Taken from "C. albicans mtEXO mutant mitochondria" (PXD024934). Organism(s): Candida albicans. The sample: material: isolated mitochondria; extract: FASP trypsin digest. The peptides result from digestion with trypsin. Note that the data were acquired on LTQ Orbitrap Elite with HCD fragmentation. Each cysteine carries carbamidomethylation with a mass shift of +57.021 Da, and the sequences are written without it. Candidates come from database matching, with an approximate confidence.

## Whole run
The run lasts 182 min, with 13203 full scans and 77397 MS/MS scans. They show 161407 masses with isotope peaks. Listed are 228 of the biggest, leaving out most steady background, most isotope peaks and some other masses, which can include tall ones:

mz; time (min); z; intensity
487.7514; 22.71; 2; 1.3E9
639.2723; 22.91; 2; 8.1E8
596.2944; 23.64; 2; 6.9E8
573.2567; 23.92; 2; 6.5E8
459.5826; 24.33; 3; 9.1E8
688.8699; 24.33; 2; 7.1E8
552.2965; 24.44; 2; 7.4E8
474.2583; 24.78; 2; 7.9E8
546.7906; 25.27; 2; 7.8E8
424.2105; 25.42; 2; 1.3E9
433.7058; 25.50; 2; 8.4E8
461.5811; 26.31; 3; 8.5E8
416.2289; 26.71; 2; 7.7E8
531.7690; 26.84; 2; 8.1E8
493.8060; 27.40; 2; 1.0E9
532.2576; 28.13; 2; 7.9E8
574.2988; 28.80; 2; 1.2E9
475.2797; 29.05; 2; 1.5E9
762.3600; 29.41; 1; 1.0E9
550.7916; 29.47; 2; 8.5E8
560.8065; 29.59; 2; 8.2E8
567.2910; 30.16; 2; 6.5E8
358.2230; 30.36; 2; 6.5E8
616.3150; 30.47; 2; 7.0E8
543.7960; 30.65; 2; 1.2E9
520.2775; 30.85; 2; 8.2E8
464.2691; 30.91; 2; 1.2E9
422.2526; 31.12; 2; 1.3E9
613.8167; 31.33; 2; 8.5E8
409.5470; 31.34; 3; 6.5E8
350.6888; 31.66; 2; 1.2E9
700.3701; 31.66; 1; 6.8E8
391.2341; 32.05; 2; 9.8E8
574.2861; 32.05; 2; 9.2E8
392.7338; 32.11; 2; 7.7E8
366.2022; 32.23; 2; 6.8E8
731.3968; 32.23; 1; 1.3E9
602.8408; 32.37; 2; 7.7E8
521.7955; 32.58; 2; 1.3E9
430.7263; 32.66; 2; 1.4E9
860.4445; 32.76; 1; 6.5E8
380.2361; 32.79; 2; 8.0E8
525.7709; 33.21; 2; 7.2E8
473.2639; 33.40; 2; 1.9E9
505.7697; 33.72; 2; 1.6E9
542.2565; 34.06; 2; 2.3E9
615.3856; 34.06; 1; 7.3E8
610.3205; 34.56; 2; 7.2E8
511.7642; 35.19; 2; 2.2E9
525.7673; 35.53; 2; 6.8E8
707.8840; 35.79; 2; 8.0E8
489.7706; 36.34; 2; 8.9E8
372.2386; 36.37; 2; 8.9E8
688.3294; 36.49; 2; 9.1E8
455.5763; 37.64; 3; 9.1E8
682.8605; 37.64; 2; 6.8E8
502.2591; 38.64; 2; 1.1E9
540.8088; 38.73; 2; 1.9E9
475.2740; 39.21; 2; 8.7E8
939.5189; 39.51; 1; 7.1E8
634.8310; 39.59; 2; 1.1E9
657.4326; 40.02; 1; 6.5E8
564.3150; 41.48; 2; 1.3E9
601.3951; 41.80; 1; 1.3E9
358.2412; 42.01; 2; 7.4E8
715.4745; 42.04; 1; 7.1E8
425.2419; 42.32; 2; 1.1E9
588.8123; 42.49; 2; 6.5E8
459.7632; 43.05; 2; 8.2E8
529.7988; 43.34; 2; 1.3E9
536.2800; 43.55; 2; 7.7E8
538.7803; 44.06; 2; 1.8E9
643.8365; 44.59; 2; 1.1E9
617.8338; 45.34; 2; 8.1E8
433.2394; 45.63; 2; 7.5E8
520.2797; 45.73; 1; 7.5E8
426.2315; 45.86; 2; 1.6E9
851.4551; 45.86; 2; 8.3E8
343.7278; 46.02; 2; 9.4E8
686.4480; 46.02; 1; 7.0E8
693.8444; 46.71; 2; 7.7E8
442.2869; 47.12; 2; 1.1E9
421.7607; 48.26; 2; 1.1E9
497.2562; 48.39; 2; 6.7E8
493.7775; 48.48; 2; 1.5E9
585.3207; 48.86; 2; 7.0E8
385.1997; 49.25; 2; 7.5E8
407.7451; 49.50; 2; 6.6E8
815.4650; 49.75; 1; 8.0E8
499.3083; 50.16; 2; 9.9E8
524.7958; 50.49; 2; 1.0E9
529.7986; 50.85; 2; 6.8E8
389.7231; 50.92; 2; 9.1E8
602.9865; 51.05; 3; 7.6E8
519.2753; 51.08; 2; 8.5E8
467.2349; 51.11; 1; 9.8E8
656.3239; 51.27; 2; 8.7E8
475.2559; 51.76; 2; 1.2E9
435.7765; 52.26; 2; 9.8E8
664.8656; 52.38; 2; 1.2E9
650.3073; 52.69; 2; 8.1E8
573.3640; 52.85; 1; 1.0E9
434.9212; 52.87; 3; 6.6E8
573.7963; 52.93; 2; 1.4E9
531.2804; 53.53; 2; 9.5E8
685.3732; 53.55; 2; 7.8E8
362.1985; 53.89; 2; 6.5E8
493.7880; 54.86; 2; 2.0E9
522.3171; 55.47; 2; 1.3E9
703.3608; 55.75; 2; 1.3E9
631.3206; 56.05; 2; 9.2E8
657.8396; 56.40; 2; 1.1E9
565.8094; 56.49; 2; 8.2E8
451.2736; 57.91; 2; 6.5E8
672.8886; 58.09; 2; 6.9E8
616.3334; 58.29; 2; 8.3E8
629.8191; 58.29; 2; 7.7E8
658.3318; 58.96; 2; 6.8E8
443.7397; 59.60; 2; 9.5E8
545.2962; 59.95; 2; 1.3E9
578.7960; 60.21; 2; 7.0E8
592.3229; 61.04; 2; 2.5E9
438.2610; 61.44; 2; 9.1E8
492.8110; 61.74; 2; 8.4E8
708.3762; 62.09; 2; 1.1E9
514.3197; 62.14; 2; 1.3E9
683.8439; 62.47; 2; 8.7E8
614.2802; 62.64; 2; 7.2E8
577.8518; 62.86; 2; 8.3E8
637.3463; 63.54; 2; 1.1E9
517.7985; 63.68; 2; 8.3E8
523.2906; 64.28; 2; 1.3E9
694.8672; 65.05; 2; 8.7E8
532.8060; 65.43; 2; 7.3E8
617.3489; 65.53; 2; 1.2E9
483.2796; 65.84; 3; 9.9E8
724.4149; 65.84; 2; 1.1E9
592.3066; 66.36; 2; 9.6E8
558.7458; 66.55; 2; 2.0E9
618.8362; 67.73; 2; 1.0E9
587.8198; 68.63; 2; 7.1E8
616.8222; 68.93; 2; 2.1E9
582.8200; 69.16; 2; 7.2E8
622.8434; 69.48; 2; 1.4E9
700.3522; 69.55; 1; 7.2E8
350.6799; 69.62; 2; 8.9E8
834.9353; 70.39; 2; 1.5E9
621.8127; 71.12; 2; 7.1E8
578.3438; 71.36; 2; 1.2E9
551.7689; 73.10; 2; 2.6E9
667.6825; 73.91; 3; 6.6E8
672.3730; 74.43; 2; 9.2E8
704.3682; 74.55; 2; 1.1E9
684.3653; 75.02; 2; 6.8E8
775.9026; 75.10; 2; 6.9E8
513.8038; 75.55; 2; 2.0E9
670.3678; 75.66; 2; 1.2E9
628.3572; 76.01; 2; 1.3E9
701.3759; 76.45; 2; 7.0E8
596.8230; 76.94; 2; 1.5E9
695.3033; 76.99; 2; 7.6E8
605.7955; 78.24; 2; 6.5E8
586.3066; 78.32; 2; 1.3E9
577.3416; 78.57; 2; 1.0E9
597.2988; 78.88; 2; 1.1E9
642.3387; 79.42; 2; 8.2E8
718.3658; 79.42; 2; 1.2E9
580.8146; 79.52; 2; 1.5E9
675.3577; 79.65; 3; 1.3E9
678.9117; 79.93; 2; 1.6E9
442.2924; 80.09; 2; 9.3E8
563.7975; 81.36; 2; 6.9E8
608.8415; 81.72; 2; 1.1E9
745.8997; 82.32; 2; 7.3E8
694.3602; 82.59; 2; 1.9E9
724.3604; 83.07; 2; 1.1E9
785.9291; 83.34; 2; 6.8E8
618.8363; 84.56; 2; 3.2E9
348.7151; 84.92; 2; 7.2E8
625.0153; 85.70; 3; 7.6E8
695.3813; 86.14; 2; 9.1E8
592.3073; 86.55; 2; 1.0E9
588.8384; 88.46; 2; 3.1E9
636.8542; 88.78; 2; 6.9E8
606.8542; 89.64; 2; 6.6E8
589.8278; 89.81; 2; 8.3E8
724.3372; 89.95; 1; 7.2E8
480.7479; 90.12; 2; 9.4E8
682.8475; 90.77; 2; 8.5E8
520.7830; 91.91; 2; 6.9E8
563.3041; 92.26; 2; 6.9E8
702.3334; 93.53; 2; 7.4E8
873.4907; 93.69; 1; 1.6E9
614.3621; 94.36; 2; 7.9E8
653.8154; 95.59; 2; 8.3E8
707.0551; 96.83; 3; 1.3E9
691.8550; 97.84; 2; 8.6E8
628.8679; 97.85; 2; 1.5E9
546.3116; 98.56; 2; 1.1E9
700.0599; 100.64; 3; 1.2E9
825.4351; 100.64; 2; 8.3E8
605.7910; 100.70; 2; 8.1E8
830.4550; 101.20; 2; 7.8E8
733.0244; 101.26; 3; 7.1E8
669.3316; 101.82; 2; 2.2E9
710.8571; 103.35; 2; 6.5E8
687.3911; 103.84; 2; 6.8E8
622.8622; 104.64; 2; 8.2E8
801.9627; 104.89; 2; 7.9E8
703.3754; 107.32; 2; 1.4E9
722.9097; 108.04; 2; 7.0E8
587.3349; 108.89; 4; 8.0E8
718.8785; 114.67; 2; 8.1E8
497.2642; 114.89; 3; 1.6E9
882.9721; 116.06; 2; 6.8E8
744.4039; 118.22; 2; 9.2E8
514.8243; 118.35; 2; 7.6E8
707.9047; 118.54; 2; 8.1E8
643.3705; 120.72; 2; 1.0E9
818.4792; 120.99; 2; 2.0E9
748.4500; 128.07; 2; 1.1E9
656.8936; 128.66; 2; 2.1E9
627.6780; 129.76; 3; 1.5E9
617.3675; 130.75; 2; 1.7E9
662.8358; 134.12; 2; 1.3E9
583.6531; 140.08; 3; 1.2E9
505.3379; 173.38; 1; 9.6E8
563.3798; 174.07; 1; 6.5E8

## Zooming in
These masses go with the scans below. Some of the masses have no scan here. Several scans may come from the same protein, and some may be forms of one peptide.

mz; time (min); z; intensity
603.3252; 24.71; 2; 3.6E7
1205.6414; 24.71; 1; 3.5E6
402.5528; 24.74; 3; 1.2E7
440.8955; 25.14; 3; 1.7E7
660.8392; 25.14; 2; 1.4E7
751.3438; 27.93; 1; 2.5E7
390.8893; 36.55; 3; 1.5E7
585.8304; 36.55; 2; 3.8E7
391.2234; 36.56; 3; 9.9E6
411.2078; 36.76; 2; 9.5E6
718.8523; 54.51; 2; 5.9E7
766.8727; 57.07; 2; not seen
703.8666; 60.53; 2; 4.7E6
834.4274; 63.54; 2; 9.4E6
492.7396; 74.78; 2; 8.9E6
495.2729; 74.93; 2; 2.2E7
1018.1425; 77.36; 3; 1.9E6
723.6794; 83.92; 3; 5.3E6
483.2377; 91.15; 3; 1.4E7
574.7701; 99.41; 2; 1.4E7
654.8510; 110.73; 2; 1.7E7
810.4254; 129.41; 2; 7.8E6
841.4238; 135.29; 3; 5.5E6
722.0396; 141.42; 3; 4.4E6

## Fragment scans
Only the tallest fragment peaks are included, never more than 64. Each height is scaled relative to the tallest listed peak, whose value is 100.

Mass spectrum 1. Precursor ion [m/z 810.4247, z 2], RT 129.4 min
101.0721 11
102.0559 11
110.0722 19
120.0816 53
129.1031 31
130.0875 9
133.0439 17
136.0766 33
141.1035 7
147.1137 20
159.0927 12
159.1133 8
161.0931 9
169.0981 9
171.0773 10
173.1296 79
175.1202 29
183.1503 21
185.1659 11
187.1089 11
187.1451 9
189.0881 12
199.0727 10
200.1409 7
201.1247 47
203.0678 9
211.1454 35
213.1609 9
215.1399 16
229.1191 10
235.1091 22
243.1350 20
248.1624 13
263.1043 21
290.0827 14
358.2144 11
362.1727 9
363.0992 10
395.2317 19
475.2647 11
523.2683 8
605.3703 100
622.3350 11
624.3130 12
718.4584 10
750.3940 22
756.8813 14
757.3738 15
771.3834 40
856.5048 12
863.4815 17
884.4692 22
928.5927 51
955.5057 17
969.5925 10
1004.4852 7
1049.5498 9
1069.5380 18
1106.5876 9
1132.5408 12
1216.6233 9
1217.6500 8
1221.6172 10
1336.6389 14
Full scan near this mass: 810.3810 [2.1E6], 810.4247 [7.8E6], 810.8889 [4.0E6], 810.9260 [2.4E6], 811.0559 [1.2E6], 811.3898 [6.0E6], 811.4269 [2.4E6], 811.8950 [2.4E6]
What each peak is:
ion	m/z
y1 +K	147.1137
y2 +T	248.1624
y3 +F	395.2317
y5 +PL	605.3703
y6 +I	718.4584
y8 +PI	928.5927
b2 +SL	201.1247
y1-H2O	129.1031
y1-NH3	130.0875
a2	173.1296
int. PLF	358.2144
int. SDC	363.0992
immonium E	102.0559
immonium F	120.0816
immonium C(cam)	133.0439
Call: SLSDCEPIIPLFTK [very high, 99%]
Likely also present: TSTDFNAIFTSFNR [z=2] - y1 175.1202, b2 189.0881, y4 523.2683, y5 624.3130, y6 771.3834, y7 884.4692, y8 955.5057, y10 1216.6233

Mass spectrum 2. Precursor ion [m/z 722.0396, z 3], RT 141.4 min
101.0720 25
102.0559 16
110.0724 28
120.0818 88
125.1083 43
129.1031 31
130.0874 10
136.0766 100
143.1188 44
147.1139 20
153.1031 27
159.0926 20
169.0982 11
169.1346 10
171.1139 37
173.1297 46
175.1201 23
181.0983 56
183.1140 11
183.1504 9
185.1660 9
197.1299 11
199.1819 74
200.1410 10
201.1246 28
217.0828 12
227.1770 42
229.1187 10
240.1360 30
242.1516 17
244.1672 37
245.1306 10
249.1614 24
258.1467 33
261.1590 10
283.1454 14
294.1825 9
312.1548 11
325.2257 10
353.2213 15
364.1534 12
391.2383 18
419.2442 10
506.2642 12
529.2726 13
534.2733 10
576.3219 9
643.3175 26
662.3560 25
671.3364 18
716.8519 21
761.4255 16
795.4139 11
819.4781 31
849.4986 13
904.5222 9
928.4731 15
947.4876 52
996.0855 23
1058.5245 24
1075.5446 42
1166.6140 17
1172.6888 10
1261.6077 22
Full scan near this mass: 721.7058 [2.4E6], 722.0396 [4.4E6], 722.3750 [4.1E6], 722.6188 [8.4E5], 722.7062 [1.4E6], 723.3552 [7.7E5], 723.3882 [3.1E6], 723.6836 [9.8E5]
What each peak is: no assignments
Call: no reliable match

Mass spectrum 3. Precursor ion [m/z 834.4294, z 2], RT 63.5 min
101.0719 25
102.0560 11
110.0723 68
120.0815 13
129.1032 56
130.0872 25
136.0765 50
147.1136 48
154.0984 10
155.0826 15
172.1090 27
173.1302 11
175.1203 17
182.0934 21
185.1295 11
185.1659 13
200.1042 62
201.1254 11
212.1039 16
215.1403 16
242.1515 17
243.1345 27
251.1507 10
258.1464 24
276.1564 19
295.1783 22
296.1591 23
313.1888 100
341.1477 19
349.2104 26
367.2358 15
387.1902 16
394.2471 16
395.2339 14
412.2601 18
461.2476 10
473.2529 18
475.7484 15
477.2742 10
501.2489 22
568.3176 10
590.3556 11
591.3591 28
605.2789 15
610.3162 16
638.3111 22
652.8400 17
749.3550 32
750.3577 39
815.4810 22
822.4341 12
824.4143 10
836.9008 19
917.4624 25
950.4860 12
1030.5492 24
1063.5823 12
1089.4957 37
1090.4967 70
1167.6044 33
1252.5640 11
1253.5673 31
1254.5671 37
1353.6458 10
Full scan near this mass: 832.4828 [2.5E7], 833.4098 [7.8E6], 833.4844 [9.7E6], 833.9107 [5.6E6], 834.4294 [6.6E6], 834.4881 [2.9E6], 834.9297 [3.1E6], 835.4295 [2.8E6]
What each peak is: no assignments
Call: no confident match

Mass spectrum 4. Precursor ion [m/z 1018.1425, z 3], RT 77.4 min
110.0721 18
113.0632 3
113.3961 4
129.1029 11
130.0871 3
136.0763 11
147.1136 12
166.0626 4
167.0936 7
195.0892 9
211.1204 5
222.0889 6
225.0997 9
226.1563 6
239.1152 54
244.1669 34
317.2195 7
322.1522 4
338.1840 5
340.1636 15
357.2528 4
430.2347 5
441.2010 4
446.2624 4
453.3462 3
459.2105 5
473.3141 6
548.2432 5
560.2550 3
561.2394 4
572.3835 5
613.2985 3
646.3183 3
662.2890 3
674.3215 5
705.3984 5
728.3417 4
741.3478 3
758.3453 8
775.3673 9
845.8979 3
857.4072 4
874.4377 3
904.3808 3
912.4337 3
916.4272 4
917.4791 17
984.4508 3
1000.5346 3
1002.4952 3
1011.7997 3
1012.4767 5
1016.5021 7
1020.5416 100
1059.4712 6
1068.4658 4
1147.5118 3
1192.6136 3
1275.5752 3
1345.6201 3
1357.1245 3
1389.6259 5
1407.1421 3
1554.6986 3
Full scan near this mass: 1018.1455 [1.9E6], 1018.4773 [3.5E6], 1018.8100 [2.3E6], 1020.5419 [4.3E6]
What each peak is:
ion	m/z
y1 +K	147.1136
y2 +P	244.1669
y3 +L	357.2528
y7	705.3984
y9 +PN(deam)	917.4791
y26²⁺	1407.1421
b2 +TH	239.1152
b3 +T	340.1636
b5 +YG	560.2550
y1-H2O	129.1029
y1-NH3	130.0871
y2-H2O	226.1563
b3-H2O	322.1522
b7-H2O	728.3417
b9-H2O	916.4272
b14-H2O²⁺	741.3478
a2	211.1204
p-H2O³⁺	1011.7997
int. IDDP	441.2010
immonium H	110.0721
immonium Y	136.0763
Call: THTYGSVSTPETTHYEIDDPN(deam)GGYALPK via the M+1 peak [high, 90%]

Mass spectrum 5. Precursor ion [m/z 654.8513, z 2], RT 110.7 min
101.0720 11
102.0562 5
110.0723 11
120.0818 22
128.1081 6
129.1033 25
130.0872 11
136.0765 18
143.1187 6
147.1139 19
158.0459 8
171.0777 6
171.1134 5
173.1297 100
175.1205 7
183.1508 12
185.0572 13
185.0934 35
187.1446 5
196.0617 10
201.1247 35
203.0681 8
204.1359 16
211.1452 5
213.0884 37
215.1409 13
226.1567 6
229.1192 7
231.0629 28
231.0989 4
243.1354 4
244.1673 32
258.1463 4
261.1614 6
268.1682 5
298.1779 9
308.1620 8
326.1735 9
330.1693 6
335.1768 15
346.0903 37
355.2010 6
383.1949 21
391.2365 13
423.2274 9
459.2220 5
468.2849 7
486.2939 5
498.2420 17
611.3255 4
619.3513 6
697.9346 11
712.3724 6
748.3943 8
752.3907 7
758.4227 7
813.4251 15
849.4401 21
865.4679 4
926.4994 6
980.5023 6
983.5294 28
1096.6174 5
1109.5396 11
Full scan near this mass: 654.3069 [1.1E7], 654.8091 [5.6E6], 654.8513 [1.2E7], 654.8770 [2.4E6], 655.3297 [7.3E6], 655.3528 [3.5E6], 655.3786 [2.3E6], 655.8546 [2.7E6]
What each peak is:
ion	m/z
y1 +K	147.1139
y2 +G	204.1359
y3 +M	335.1768
y4 +Y	498.2420
y5 +L	611.3255
y6 +T	712.3724
y7 +T	813.4251
y8 +I	926.4994
y9 +G	983.5294
y10 +I	1096.6174
b2 +DP	213.0884
b3 +I	326.1735
b4 +G	383.1949
y1-H2O	129.1033
y1-NH3	130.0872
b3-H2O	308.1620
a2	185.0934
a3	298.1779
a4	355.2010
int. PIG	268.1682
immonium Y	136.0765
Call: DPIGITTLYMGK [very high, 99%]

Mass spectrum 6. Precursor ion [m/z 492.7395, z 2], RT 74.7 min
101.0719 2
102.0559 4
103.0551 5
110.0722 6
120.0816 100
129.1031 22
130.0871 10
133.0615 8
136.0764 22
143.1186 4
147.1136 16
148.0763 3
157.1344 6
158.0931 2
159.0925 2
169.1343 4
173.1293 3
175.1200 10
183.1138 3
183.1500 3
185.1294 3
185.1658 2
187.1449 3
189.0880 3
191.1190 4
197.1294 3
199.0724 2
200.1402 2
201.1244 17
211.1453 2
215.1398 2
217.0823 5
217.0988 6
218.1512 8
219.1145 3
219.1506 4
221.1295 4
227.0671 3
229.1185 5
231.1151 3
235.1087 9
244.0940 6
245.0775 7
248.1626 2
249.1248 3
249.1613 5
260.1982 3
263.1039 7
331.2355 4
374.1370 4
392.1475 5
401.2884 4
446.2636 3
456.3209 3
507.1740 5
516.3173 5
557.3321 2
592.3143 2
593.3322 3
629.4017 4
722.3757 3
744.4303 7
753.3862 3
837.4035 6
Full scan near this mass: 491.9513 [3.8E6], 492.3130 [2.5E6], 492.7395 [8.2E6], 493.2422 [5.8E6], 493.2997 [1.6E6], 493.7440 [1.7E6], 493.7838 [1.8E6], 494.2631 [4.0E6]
What each peak is:
ion	m/z
y1 +K	147.1136
y2 +A	218.1512
y3 +I	331.2355
y4 +D	446.2636
y5 +F	593.3322
y6 +E	722.3757
y7 +D	837.4035
b2 +FD	263.1039
b3 +E	392.1475
y1-H2O	129.1031
y1-NH3	130.0871
y2-H2O	200.1402
y2-NH3	201.1244
b3-H2O	374.1370
a2	235.1087
int. IA-CO	157.1344
int. IA	185.1294
int. DE-CO	217.0823
int. DE-H2O	227.0671
int. DI	229.1185
int. DE	245.0775
int. DEFD	507.1740
immonium E	102.0559
immonium F	120.0816
Call: FDEFDIAK [very high, 99%]

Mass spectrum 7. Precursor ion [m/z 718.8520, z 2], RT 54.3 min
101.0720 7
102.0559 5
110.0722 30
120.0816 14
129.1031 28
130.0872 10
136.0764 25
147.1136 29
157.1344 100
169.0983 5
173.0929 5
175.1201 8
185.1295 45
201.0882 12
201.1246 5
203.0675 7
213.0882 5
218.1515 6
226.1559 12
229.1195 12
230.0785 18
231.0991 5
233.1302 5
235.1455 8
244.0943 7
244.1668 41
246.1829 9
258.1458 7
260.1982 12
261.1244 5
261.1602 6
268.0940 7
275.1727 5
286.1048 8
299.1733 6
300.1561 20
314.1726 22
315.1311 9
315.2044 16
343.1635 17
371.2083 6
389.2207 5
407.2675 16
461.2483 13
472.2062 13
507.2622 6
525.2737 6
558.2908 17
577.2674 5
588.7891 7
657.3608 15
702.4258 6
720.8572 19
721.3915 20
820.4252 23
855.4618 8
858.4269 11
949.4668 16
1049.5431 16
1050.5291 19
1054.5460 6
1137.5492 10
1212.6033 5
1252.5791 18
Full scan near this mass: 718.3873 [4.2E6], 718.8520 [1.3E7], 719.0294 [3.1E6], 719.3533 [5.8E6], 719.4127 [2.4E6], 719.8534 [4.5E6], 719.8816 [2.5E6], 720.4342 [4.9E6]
What each peak is:
ion	m/z
y1 +K	147.1136
y2 +P	244.1668
y3 +A	315.2044
y5 +NE	558.2908
y6 +V	657.3608
y7 +Y	820.4252
y8 +E	949.4668
y10 +ST	1137.5492
y11 +D	1252.5791
b2 +AL	185.1295
b3 +D	300.1561
y1-H2O	129.1031
y1-NH3	130.0872
y2-H2O	226.1559
a2	157.1344
int. AP	169.0983
int. EA-CO	173.0929
int. EA	201.0882
int. LD-CO	201.1246
int. DS	203.0675
int. TE-H2O	213.0882
int. LD	229.1195
int. TE	231.0991
int. NE	244.0943
int. NEA	315.1311
int. VNE	343.1635
immonium E	102.0559
immonium Y	136.0764
Call: ALDSTEYVNEAPK [very high, 99%]

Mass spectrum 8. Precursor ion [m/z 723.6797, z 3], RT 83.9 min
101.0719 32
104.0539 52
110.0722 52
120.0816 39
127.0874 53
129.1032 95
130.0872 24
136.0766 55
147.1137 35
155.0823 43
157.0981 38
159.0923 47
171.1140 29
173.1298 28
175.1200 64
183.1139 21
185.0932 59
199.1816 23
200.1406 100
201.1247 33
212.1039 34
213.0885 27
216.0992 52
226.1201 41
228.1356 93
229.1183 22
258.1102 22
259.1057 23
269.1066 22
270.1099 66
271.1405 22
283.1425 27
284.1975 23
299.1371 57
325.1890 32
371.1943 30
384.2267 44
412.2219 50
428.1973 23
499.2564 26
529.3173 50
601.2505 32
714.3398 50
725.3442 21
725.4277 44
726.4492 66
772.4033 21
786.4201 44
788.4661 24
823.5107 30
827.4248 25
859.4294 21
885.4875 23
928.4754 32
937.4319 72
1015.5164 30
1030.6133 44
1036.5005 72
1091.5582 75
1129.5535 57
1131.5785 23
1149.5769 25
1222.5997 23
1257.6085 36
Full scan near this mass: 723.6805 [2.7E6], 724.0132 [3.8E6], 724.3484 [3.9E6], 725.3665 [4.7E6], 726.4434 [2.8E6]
What each peak is:
ion	m/z
y1 +R	175.1200
y4 +CHE	601.2505
y5 +L	714.3398
y6 +I	827.4248
y7 +T	928.4754
y9 +NS	1129.5535
y10 +Q	1257.6085
b2 +GP	155.0823
b3 +D	270.1099
y8-H2O²⁺	499.2564
a2	127.0874
int. SGN	259.1057
int. GNV	271.1405
immonium Q	101.0719
immonium H	110.0722
immonium W	159.0923
Call: GPDWSGNVVQNSTILCHER [very high, 99%]

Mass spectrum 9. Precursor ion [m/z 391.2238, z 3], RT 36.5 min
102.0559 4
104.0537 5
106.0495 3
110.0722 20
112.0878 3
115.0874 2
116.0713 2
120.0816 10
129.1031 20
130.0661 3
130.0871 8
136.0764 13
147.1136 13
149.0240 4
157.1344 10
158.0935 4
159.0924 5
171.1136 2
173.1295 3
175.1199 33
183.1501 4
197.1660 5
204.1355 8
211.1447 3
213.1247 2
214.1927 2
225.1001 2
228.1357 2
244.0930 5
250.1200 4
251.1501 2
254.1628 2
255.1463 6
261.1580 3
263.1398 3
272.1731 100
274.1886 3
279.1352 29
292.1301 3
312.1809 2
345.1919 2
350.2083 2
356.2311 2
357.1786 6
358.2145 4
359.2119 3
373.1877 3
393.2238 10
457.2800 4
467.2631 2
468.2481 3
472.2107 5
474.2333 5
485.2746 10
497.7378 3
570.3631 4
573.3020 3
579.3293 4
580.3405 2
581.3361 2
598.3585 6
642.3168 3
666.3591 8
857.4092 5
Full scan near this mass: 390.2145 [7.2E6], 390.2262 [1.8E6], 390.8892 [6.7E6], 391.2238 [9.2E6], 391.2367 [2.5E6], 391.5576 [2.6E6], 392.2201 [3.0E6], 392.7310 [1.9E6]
What each peak is:
ion	m/z
y1 +R	175.1199
y2 +P	272.1731
y4 +SD	474.2333
y5 +V	573.3020
b3 +KIN	356.2311
b4 +E	485.2746
b5 +L	598.3585
y1-NH3	158.0935
y2-H2O	254.1628
y2-NH3	255.1463
b4-H2O	467.2631
b4-NH3	468.2481
b5-NH3	581.3361
a2	214.1927
a4	457.2800
a5	570.3631
int. INE	357.1786
immonium E	102.0559
immonium R-NH3	112.0878
Call: KINELVSDPR via the M+1 peak [very high, 99%]

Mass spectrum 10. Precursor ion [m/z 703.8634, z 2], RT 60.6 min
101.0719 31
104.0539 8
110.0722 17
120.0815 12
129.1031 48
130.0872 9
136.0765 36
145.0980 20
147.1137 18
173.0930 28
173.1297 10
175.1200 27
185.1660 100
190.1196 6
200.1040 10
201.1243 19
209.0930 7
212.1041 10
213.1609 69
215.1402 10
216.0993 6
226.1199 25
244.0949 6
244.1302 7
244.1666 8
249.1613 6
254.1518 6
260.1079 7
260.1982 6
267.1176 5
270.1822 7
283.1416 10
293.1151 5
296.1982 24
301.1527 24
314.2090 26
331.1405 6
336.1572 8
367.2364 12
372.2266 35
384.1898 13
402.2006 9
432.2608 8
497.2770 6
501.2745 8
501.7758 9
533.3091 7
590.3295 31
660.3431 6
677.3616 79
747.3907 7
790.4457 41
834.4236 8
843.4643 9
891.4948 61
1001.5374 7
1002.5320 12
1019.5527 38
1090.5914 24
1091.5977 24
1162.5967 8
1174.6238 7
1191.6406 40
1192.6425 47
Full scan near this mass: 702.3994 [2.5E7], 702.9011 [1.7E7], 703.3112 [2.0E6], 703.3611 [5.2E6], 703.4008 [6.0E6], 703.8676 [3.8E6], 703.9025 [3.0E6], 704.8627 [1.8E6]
What each peak is:
ion	m/z
y1 +K	147.1137
y3 +PQ	372.2266
y6 +PFM	747.3907
y7 +S	834.4236
y11	1162.5967
b2 +DK	244.1302
b3 +G	301.1527
b4 +T	402.2006
y1-H2O	129.1031
y1-NH3	130.0872
b2-H2O	226.1199
b3-H2O	283.1416
b4-H2O	384.1898
immonium Q	101.0719
immonium M	104.0539
immonium F	120.0815
Call: DKGTGISPFMPQK via the M+1 peak [very high, 99%]

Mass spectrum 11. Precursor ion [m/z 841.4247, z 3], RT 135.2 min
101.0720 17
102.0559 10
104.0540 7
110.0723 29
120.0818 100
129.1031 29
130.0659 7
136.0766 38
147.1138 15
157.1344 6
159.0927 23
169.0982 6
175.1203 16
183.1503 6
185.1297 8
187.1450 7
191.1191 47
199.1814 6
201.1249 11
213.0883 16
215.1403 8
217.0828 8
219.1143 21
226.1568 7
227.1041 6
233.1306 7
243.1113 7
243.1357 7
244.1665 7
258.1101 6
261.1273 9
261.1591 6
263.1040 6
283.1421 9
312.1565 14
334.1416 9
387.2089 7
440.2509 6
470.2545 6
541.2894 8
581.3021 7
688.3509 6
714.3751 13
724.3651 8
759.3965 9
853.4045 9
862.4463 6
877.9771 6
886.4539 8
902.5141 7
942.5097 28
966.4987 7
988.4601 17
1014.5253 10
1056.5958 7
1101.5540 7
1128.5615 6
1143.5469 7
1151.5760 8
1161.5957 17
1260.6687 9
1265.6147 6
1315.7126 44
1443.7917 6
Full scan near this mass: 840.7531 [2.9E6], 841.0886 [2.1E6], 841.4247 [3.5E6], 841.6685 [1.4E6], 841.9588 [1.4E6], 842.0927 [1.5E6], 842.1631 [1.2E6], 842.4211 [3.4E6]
What each peak is:
ion	m/z
y1 +R	175.1203
y7	942.5097
y10 +PYL	1315.7126
y14²⁺	877.9771
y19²⁺	1151.5760
b2 +AF	219.1143
b3 +D	334.1416
a2	191.1191
int. PD	213.0883
int. EI-CO	215.1403
int. DT	217.0828
int. KP	226.1568
int. EP	227.1041
int. PY-CO	233.1306
int. EI	243.1357
int. PY	261.1273
int. FD	263.1040
int. PDV	312.1565
int. PDVK	440.2509
immonium E	102.0559
immonium F	120.0818
immonium Y	136.0766
immonium W	159.0927
Call: AFDTSDEPDVKPYLPEEILWR via the M+2 peak [moderate, 80%]

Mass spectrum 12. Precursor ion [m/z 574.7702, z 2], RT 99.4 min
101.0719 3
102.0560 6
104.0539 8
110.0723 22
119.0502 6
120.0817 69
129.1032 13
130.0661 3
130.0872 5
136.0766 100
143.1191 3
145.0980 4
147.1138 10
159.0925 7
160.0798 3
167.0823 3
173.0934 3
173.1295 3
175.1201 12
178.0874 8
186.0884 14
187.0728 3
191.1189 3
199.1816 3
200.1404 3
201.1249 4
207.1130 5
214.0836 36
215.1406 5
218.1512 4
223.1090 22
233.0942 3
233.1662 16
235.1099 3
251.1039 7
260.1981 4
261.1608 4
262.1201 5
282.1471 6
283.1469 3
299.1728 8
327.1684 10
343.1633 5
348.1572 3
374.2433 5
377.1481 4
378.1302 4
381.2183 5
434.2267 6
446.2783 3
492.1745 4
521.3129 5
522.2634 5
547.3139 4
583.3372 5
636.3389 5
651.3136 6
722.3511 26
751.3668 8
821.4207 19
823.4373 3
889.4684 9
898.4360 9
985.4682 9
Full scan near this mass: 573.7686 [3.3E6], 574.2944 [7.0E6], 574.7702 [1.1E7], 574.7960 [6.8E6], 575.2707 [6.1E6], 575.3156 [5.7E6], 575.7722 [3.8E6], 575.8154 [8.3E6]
What each peak is:
ion	m/z
y1 +K	147.1138
y2 +I	260.1981
y3 +N	374.2433
y4 +F	521.3129
y4²⁺	261.1608
y5 +D	636.3389
y6 +D	751.3668
y7 +F	898.4360
y8 +S	985.4682
b2 +YS	251.1039
y1-H2O	129.1032
y1-NH3	130.0872
b2-H2O	233.0942
a2	223.1090
int. SF-CO	207.1130
int. SF	235.1099
int. FN	262.1201
int. DFN	377.1481
int. FDD	378.1302
int. DDFN	492.1745
immonium F	120.0817
immonium Y	136.0766
Call: YSFDDFNIK [very high, 99%]

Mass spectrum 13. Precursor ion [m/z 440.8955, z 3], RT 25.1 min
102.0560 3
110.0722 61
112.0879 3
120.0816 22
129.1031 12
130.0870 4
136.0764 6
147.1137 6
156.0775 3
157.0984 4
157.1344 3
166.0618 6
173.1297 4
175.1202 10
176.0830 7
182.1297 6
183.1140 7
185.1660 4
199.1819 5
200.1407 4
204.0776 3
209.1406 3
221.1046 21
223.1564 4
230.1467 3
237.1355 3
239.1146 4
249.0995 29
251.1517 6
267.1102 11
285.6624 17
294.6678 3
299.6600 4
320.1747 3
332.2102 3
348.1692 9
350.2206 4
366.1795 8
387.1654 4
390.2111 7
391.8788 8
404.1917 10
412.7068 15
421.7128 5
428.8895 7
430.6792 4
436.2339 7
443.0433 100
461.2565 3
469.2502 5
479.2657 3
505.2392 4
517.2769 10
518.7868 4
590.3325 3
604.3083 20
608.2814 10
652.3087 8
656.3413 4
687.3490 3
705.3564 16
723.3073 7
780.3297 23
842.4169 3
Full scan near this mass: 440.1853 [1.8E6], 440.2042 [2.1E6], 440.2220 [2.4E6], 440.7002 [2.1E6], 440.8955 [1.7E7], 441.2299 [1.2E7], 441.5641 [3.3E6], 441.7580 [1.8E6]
What each peak is:
ion	m/z
y3 +NRD	404.1917
y4 +I	517.2769
y5 +S	604.3083
y6 +T	705.3564
y7 +H	842.4169
y7²⁺	421.7128
b2 +EH	267.1102
b3 +V	366.1795
b4 +L	479.2657
y3-NH3	387.1654
y6-H2O	687.3490
y7-H2O²⁺	412.7068
y8-H2O²⁺	469.2502
y9-H2O²⁺	518.7868
b2-H2O	249.0995
b3-H2O	348.1692
b4-H2O	461.2565
b5-H2O²⁺	299.6600
a1	102.0560
a2	239.1146
int. HVL	350.2206
immonium H	110.0722
immonium R-NH3	112.0879
Call: EHVLHTSINRD [very high, 99%]
Likely also present: VGDGDNFR [z=2] - b2 157.0984, y1 175.1202, y3 436.2339, y5 608.2814, y6 723.3073, y7 780.3297

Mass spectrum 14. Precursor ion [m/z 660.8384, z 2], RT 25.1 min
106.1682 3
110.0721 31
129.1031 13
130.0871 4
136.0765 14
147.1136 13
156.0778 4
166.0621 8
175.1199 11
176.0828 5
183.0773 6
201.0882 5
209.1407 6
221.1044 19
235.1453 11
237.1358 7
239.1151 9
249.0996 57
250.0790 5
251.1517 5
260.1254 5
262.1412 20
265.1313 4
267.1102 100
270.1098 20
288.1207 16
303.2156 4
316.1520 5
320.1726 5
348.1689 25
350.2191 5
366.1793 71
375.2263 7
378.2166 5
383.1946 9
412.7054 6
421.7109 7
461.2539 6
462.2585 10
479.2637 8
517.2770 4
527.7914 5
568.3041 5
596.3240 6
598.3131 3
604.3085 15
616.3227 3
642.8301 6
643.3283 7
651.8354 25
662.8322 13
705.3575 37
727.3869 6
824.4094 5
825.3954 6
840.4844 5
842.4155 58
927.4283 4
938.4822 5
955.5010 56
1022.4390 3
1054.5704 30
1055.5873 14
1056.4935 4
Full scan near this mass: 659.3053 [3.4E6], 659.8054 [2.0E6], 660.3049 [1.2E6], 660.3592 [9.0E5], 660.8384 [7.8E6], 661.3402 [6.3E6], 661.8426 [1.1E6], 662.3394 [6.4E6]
The same neutral mass as scan 13, in a different charge state and at about the same time. The peaks in common include scan 13's b2, b3, b4, y4, y5, y6, y7 and y7²⁺.
What each peak is:
ion	m/z
y4	517.2770
y5 +S	604.3085
y6 +T	705.3575
y7 +H	842.4155
y7²⁺	421.7109
y8 +L	955.5010
y9 +V	1054.5704
y9²⁺	527.7914
y10²⁺ +H	596.3240
b2 +EH	267.1102
b3 +V	366.1793
b4 +L	479.2637
b5 +H	616.3227
y7-H2O	824.4094
y7-NH3	825.3954
y7-H2O²⁺	412.7054
y8-NH3	938.4822
b2-H2O	249.0996
b3-H2O	348.1689
b4-H2O	461.2539
b5-H2O	598.3131
a2	239.1151
p-H2O²⁺	651.8354
int. HV-CO	209.1407
int. HV	237.1358
int. LH	251.1517
int. HVL	350.2191
immonium H	110.0721
Call: EHVLHTSINRD [very high, 99%]

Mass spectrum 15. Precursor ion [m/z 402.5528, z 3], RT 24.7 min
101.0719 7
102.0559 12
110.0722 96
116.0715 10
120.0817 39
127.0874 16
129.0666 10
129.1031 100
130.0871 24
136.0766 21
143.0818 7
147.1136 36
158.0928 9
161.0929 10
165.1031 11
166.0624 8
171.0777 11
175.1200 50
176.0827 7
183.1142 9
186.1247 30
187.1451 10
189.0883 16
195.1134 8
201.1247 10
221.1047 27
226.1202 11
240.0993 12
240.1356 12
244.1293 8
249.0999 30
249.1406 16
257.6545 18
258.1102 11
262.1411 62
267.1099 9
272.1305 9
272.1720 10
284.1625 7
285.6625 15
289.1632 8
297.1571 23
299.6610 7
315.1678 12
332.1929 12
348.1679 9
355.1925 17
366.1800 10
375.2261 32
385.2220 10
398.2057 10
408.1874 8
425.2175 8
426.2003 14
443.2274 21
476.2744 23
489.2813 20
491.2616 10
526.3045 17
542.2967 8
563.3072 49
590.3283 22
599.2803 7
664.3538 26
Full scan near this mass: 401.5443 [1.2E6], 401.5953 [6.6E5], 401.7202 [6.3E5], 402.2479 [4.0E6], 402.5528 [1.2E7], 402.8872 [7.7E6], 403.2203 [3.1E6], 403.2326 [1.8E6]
Relative to scan 14, this peptide measures about 115.03 Da lighter. Shared peaks include scan 14's b2 and b3. Moved by the same mass: that scan's y5 to 489.2813 (y4 here), y6 to 590.3283 (y5 here).
What each peak is:
ion	m/z
y1 +R	175.1200
y2 +N	289.1632
y4 +SI	489.2813
y5 +T	590.3283
b2 +EH	267.1099
b3 +V	366.1800
b4²⁺ +L	240.1356
y1-NH3	158.0928
y3-NH3	385.2220
y6-H2O²⁺	355.1925
b2-H2O	249.0999
b3-H2O	348.1679
b5-H2O²⁺	299.6610
a1	102.0559
immonium H	110.0722
Call: EHVLHTSINR [high, 95%]
Likely also present: GKEQVTSTLDK [z=3] - y1 147.1136, b2 186.1247, y2 262.1411, b3 315.1678, y3 375.2261, b4 443.2274, y4 476.2744, b5 542.2967, y5 563.3072, y6 664.3538

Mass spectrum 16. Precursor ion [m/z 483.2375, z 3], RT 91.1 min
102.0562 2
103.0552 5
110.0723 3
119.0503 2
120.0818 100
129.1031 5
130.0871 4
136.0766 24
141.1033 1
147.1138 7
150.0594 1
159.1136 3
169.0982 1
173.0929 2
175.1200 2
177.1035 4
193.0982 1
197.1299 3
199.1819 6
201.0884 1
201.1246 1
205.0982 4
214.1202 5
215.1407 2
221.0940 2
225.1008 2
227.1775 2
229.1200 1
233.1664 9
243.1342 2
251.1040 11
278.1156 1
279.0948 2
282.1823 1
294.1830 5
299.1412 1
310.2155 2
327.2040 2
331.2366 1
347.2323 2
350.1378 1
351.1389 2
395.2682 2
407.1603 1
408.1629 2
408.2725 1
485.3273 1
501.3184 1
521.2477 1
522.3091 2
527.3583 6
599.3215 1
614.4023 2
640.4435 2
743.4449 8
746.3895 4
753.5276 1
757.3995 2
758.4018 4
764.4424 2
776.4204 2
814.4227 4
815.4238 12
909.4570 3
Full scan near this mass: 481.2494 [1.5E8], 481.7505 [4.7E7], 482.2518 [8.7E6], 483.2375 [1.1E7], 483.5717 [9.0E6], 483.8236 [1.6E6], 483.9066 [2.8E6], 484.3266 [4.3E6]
What each peak is:
ion	m/z
y1 +K	147.1138
y3 +SI	347.2323
y5 +DH	599.3215
y6 +F	746.3895
y7 +Y	909.4570
y1-H2O	129.1031
y1-NH3	130.0871
b4-H2O	521.2477
a2	233.1664
int. SI	201.1246
int. HS	225.1008
int. ID	229.1200
immonium H	110.0723
immonium F	120.0818
immonium Y	136.0766
Call: FIDYYFDHSIK [very high, 99%]
Likely also present: VNLIPVIAK [z=2] - b2 214.1202, b3 327.2040, y3 331.2366, y5 527.3583, y6 640.4435, y7 753.5276

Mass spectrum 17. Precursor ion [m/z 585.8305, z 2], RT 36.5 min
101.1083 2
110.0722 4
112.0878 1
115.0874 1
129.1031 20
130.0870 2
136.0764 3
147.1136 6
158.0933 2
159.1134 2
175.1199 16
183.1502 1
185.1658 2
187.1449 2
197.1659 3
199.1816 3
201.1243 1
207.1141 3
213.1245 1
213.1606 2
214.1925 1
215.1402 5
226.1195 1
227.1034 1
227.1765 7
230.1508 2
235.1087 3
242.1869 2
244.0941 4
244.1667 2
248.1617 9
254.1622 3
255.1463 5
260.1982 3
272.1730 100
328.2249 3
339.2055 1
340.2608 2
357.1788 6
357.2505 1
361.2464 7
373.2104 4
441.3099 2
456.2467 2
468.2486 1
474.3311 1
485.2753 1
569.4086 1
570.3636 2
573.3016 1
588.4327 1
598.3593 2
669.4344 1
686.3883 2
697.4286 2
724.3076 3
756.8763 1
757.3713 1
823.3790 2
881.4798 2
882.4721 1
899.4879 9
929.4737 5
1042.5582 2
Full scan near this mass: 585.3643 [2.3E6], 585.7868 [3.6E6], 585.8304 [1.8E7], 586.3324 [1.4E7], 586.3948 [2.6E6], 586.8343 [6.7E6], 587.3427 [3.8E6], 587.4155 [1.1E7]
What each peak is:
ion	m/z
y1 +R	175.1199
y2 +P	272.1730
y5 +VSD	573.3016
y6 +L	686.3883
y8 +NE	929.4737
y9 +I	1042.5582
b2 +KI	242.1869
b4 +NE	485.2753
b5 +L	598.3593
b6 +V	697.4286
b8 +SD	899.4879
y1-NH3	158.0933
y2-H2O	254.1622
y2-NH3	255.1463
b3-NH3	339.2055
b4-NH3	468.2486
b8-H2O	881.4798
a1	101.1083
a2	214.1925
a5	570.3636
a6	669.4344
int. LV-CO	185.1658
int. LV	213.1606
int. NE	244.0941
int. INE	357.1788
int. NELV	456.2467
immonium R-NH3	112.0878
Call: KINELVSDPR [very high, 99%]

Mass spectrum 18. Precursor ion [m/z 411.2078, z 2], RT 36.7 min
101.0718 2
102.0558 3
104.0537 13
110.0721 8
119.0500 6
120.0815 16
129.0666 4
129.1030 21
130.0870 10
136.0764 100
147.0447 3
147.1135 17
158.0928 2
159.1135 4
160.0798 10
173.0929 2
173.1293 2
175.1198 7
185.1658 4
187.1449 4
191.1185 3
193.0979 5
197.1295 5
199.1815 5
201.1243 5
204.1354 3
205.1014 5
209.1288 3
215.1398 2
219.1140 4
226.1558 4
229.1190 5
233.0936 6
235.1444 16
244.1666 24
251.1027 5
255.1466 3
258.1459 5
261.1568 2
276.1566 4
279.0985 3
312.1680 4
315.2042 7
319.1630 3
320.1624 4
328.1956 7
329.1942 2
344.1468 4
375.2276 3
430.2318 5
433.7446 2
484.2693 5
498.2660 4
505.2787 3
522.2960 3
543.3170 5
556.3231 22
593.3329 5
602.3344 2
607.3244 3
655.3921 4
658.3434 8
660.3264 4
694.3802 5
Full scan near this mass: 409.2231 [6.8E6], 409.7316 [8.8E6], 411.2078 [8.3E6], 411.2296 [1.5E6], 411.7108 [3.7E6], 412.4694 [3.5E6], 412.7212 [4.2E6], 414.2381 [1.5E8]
What each peak is:
ion	m/z
y1 +K	147.1135
y2 +P	244.1666
y3 +A	315.2042
y4 +D	430.2318
y5 +I	543.3170
y6 +D	658.3434
b2 +YD	279.0985
y1-H2O	129.1030
y1-NH3	130.0870
y2-H2O	226.1558
a2	251.1027
int. DID	344.1468
immonium Y	136.0764
Call: YDIDAPK [very high, 99%]

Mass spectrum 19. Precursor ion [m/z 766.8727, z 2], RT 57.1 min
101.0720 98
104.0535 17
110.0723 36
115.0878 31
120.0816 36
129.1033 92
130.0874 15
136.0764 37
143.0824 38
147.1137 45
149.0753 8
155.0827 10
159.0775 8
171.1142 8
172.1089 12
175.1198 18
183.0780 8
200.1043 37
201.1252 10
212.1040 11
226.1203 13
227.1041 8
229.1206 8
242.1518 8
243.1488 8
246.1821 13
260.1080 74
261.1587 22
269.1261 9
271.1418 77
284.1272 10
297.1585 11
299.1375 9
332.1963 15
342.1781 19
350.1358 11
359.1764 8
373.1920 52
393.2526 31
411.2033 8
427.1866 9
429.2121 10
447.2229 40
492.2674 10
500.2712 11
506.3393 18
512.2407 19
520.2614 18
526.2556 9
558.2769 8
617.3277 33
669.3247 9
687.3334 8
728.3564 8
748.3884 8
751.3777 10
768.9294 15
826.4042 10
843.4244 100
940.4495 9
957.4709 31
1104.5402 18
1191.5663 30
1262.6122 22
What each peak is:
ion	m/z
y1 +K	147.1137
y2 +N	261.1587
y3 +A	332.1963
y4 +D	447.2229
y6 +GI	617.3277
y8 +PE	843.4244
y9 +N	957.4709
y10 +F	1104.5402
y11 +S	1191.5663
y12 +A	1262.6122
b2 +AA	143.0824
b3 +Q	271.1418
b4 +A	342.1781
b5 +S	429.2121
y1-H2O	129.1033
y1-NH3	130.0874
y7-H2O	728.3564
y8-NH3	826.4042
y9-NH3	940.4495
b5-H2O	411.2033
b6-H2O	558.2769
a2	115.0878
a3	243.1488
int. AS	159.0775
int. GI	171.1142
int. AQ-CO	172.1089
int. AQ	200.1043
int. ID-CO	201.1252
int. NP	212.1040
int. PE	227.1041
int. ID	229.1206
int. PEG	284.1272
int. FNP	359.1764
int. PEGID	512.2407
immonium Q	101.0720
immonium F	120.0816
Call: AAQASFNPEGIDANK [very high, 99%]

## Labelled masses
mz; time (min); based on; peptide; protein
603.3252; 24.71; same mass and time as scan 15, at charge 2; EHVLHTSINR; Major facilitator superfamily (MFS) profile domain-containing protein (A0A1D8PLV7)
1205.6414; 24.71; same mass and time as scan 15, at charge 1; EHVLHTSINR; Major facilitator superfamily (MFS) profile domain-containing protein (A0A1D8PLV7)
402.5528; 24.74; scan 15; EHVLHTSINR; Major facilitator superfamily (MFS) profile domain-containing protein (A0A1D8PLV7)
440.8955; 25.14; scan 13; EHVLHTSINRD; Major facilitator superfamily (MFS) profile domain-containing protein (A0A1D8PLV7)
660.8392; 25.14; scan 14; EHVLHTSINRD; Major facilitator superfamily (MFS) profile domain-containing protein (A0A1D8PLV7)
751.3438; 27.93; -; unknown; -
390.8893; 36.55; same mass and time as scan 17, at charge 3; KINELVSDPR; Major facilitator superfamily (MFS) profile domain-containing protein (A0A1D8PLV7)
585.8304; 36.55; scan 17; KINELVSDPR; Major facilitator superfamily (MFS) profile domain-containing protein (A0A1D8PLV7)
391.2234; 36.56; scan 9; KINELVSDPR via the M+1 peak; Major facilitator superfamily (MFS) profile domain-containing protein (A0A1D8PLV7)
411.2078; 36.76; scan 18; YDIDAPK; ASN1
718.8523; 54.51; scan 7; ALDSTEYVNEAPK; Major facilitator superfamily (MFS) profile domain-containing protein (A0A1D8PLV7)
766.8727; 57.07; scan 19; AAQASFNPEGIDANK; ASN1
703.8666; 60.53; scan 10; DKGTGISPFMPQK via the M+1 peak; Lysophosphatidic acid acyltransferase (A0A1D8PD80)
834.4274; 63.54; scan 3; unknown; -
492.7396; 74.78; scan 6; FDEFDIAK; Lysophosphatidic acid acyltransferase (A0A1D8PD80)
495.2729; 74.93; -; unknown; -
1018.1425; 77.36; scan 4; THTYGSVSTPETTHYEIDDPN(deam)GGYALPK via the M+1 peak; Major facilitator superfamily (MFS) profile domain-containing protein (A0A1D8PLV7)
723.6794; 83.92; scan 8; GPDWSGNVVQNSTILCHER; ASN1
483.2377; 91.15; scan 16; FIDYYFDHSIK; Lysophosphatidic acid acyltransferase (A0A1D8PD80)
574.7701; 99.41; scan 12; YSFDDFNIK; Lysophosphatidic acid acyltransferase (A0A1D8PD80)
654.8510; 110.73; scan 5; DPIGITTLYMGK; ASN1
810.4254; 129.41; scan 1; SLSDCEPIIPLFTK; ASN1
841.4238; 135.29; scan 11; AFDTSDEPDVKPYLPEEILWR via the M+2 peak (uncertain); ASN1, if the peptide is right
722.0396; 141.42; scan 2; unknown; -

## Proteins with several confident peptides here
- Scans 1, 5, 8, 18 and 19: 5 peptides of asparagine synthase (glutamine-hydrolyzing) (ASN1, A0A1D8PIB2). These scans cover residues 31-49, 94-114, 137-148 and 254-268 of its 573 residues. Scan 11 may belong here too.
- Scans 4, 7, 9, 13, 14, 15 and 17: 5 peptides of Major facilitator superfamily (MFS) profile domain-containing protein (CAALFM_C403700WA, A0A1D8PLV7). These scans cover residues 44-71, 504-513, 522-534 and 571-581 of its 581 residues.
- Scans 6, 10, 12 and 16: 4 peptides of Lysophosphatidic acid acyltransferase (CAALFM_C104110WA, A0A1D8PD80). These scans cover residues 9-21, 210-218, 261-268 and 293-303 of its 305 residues.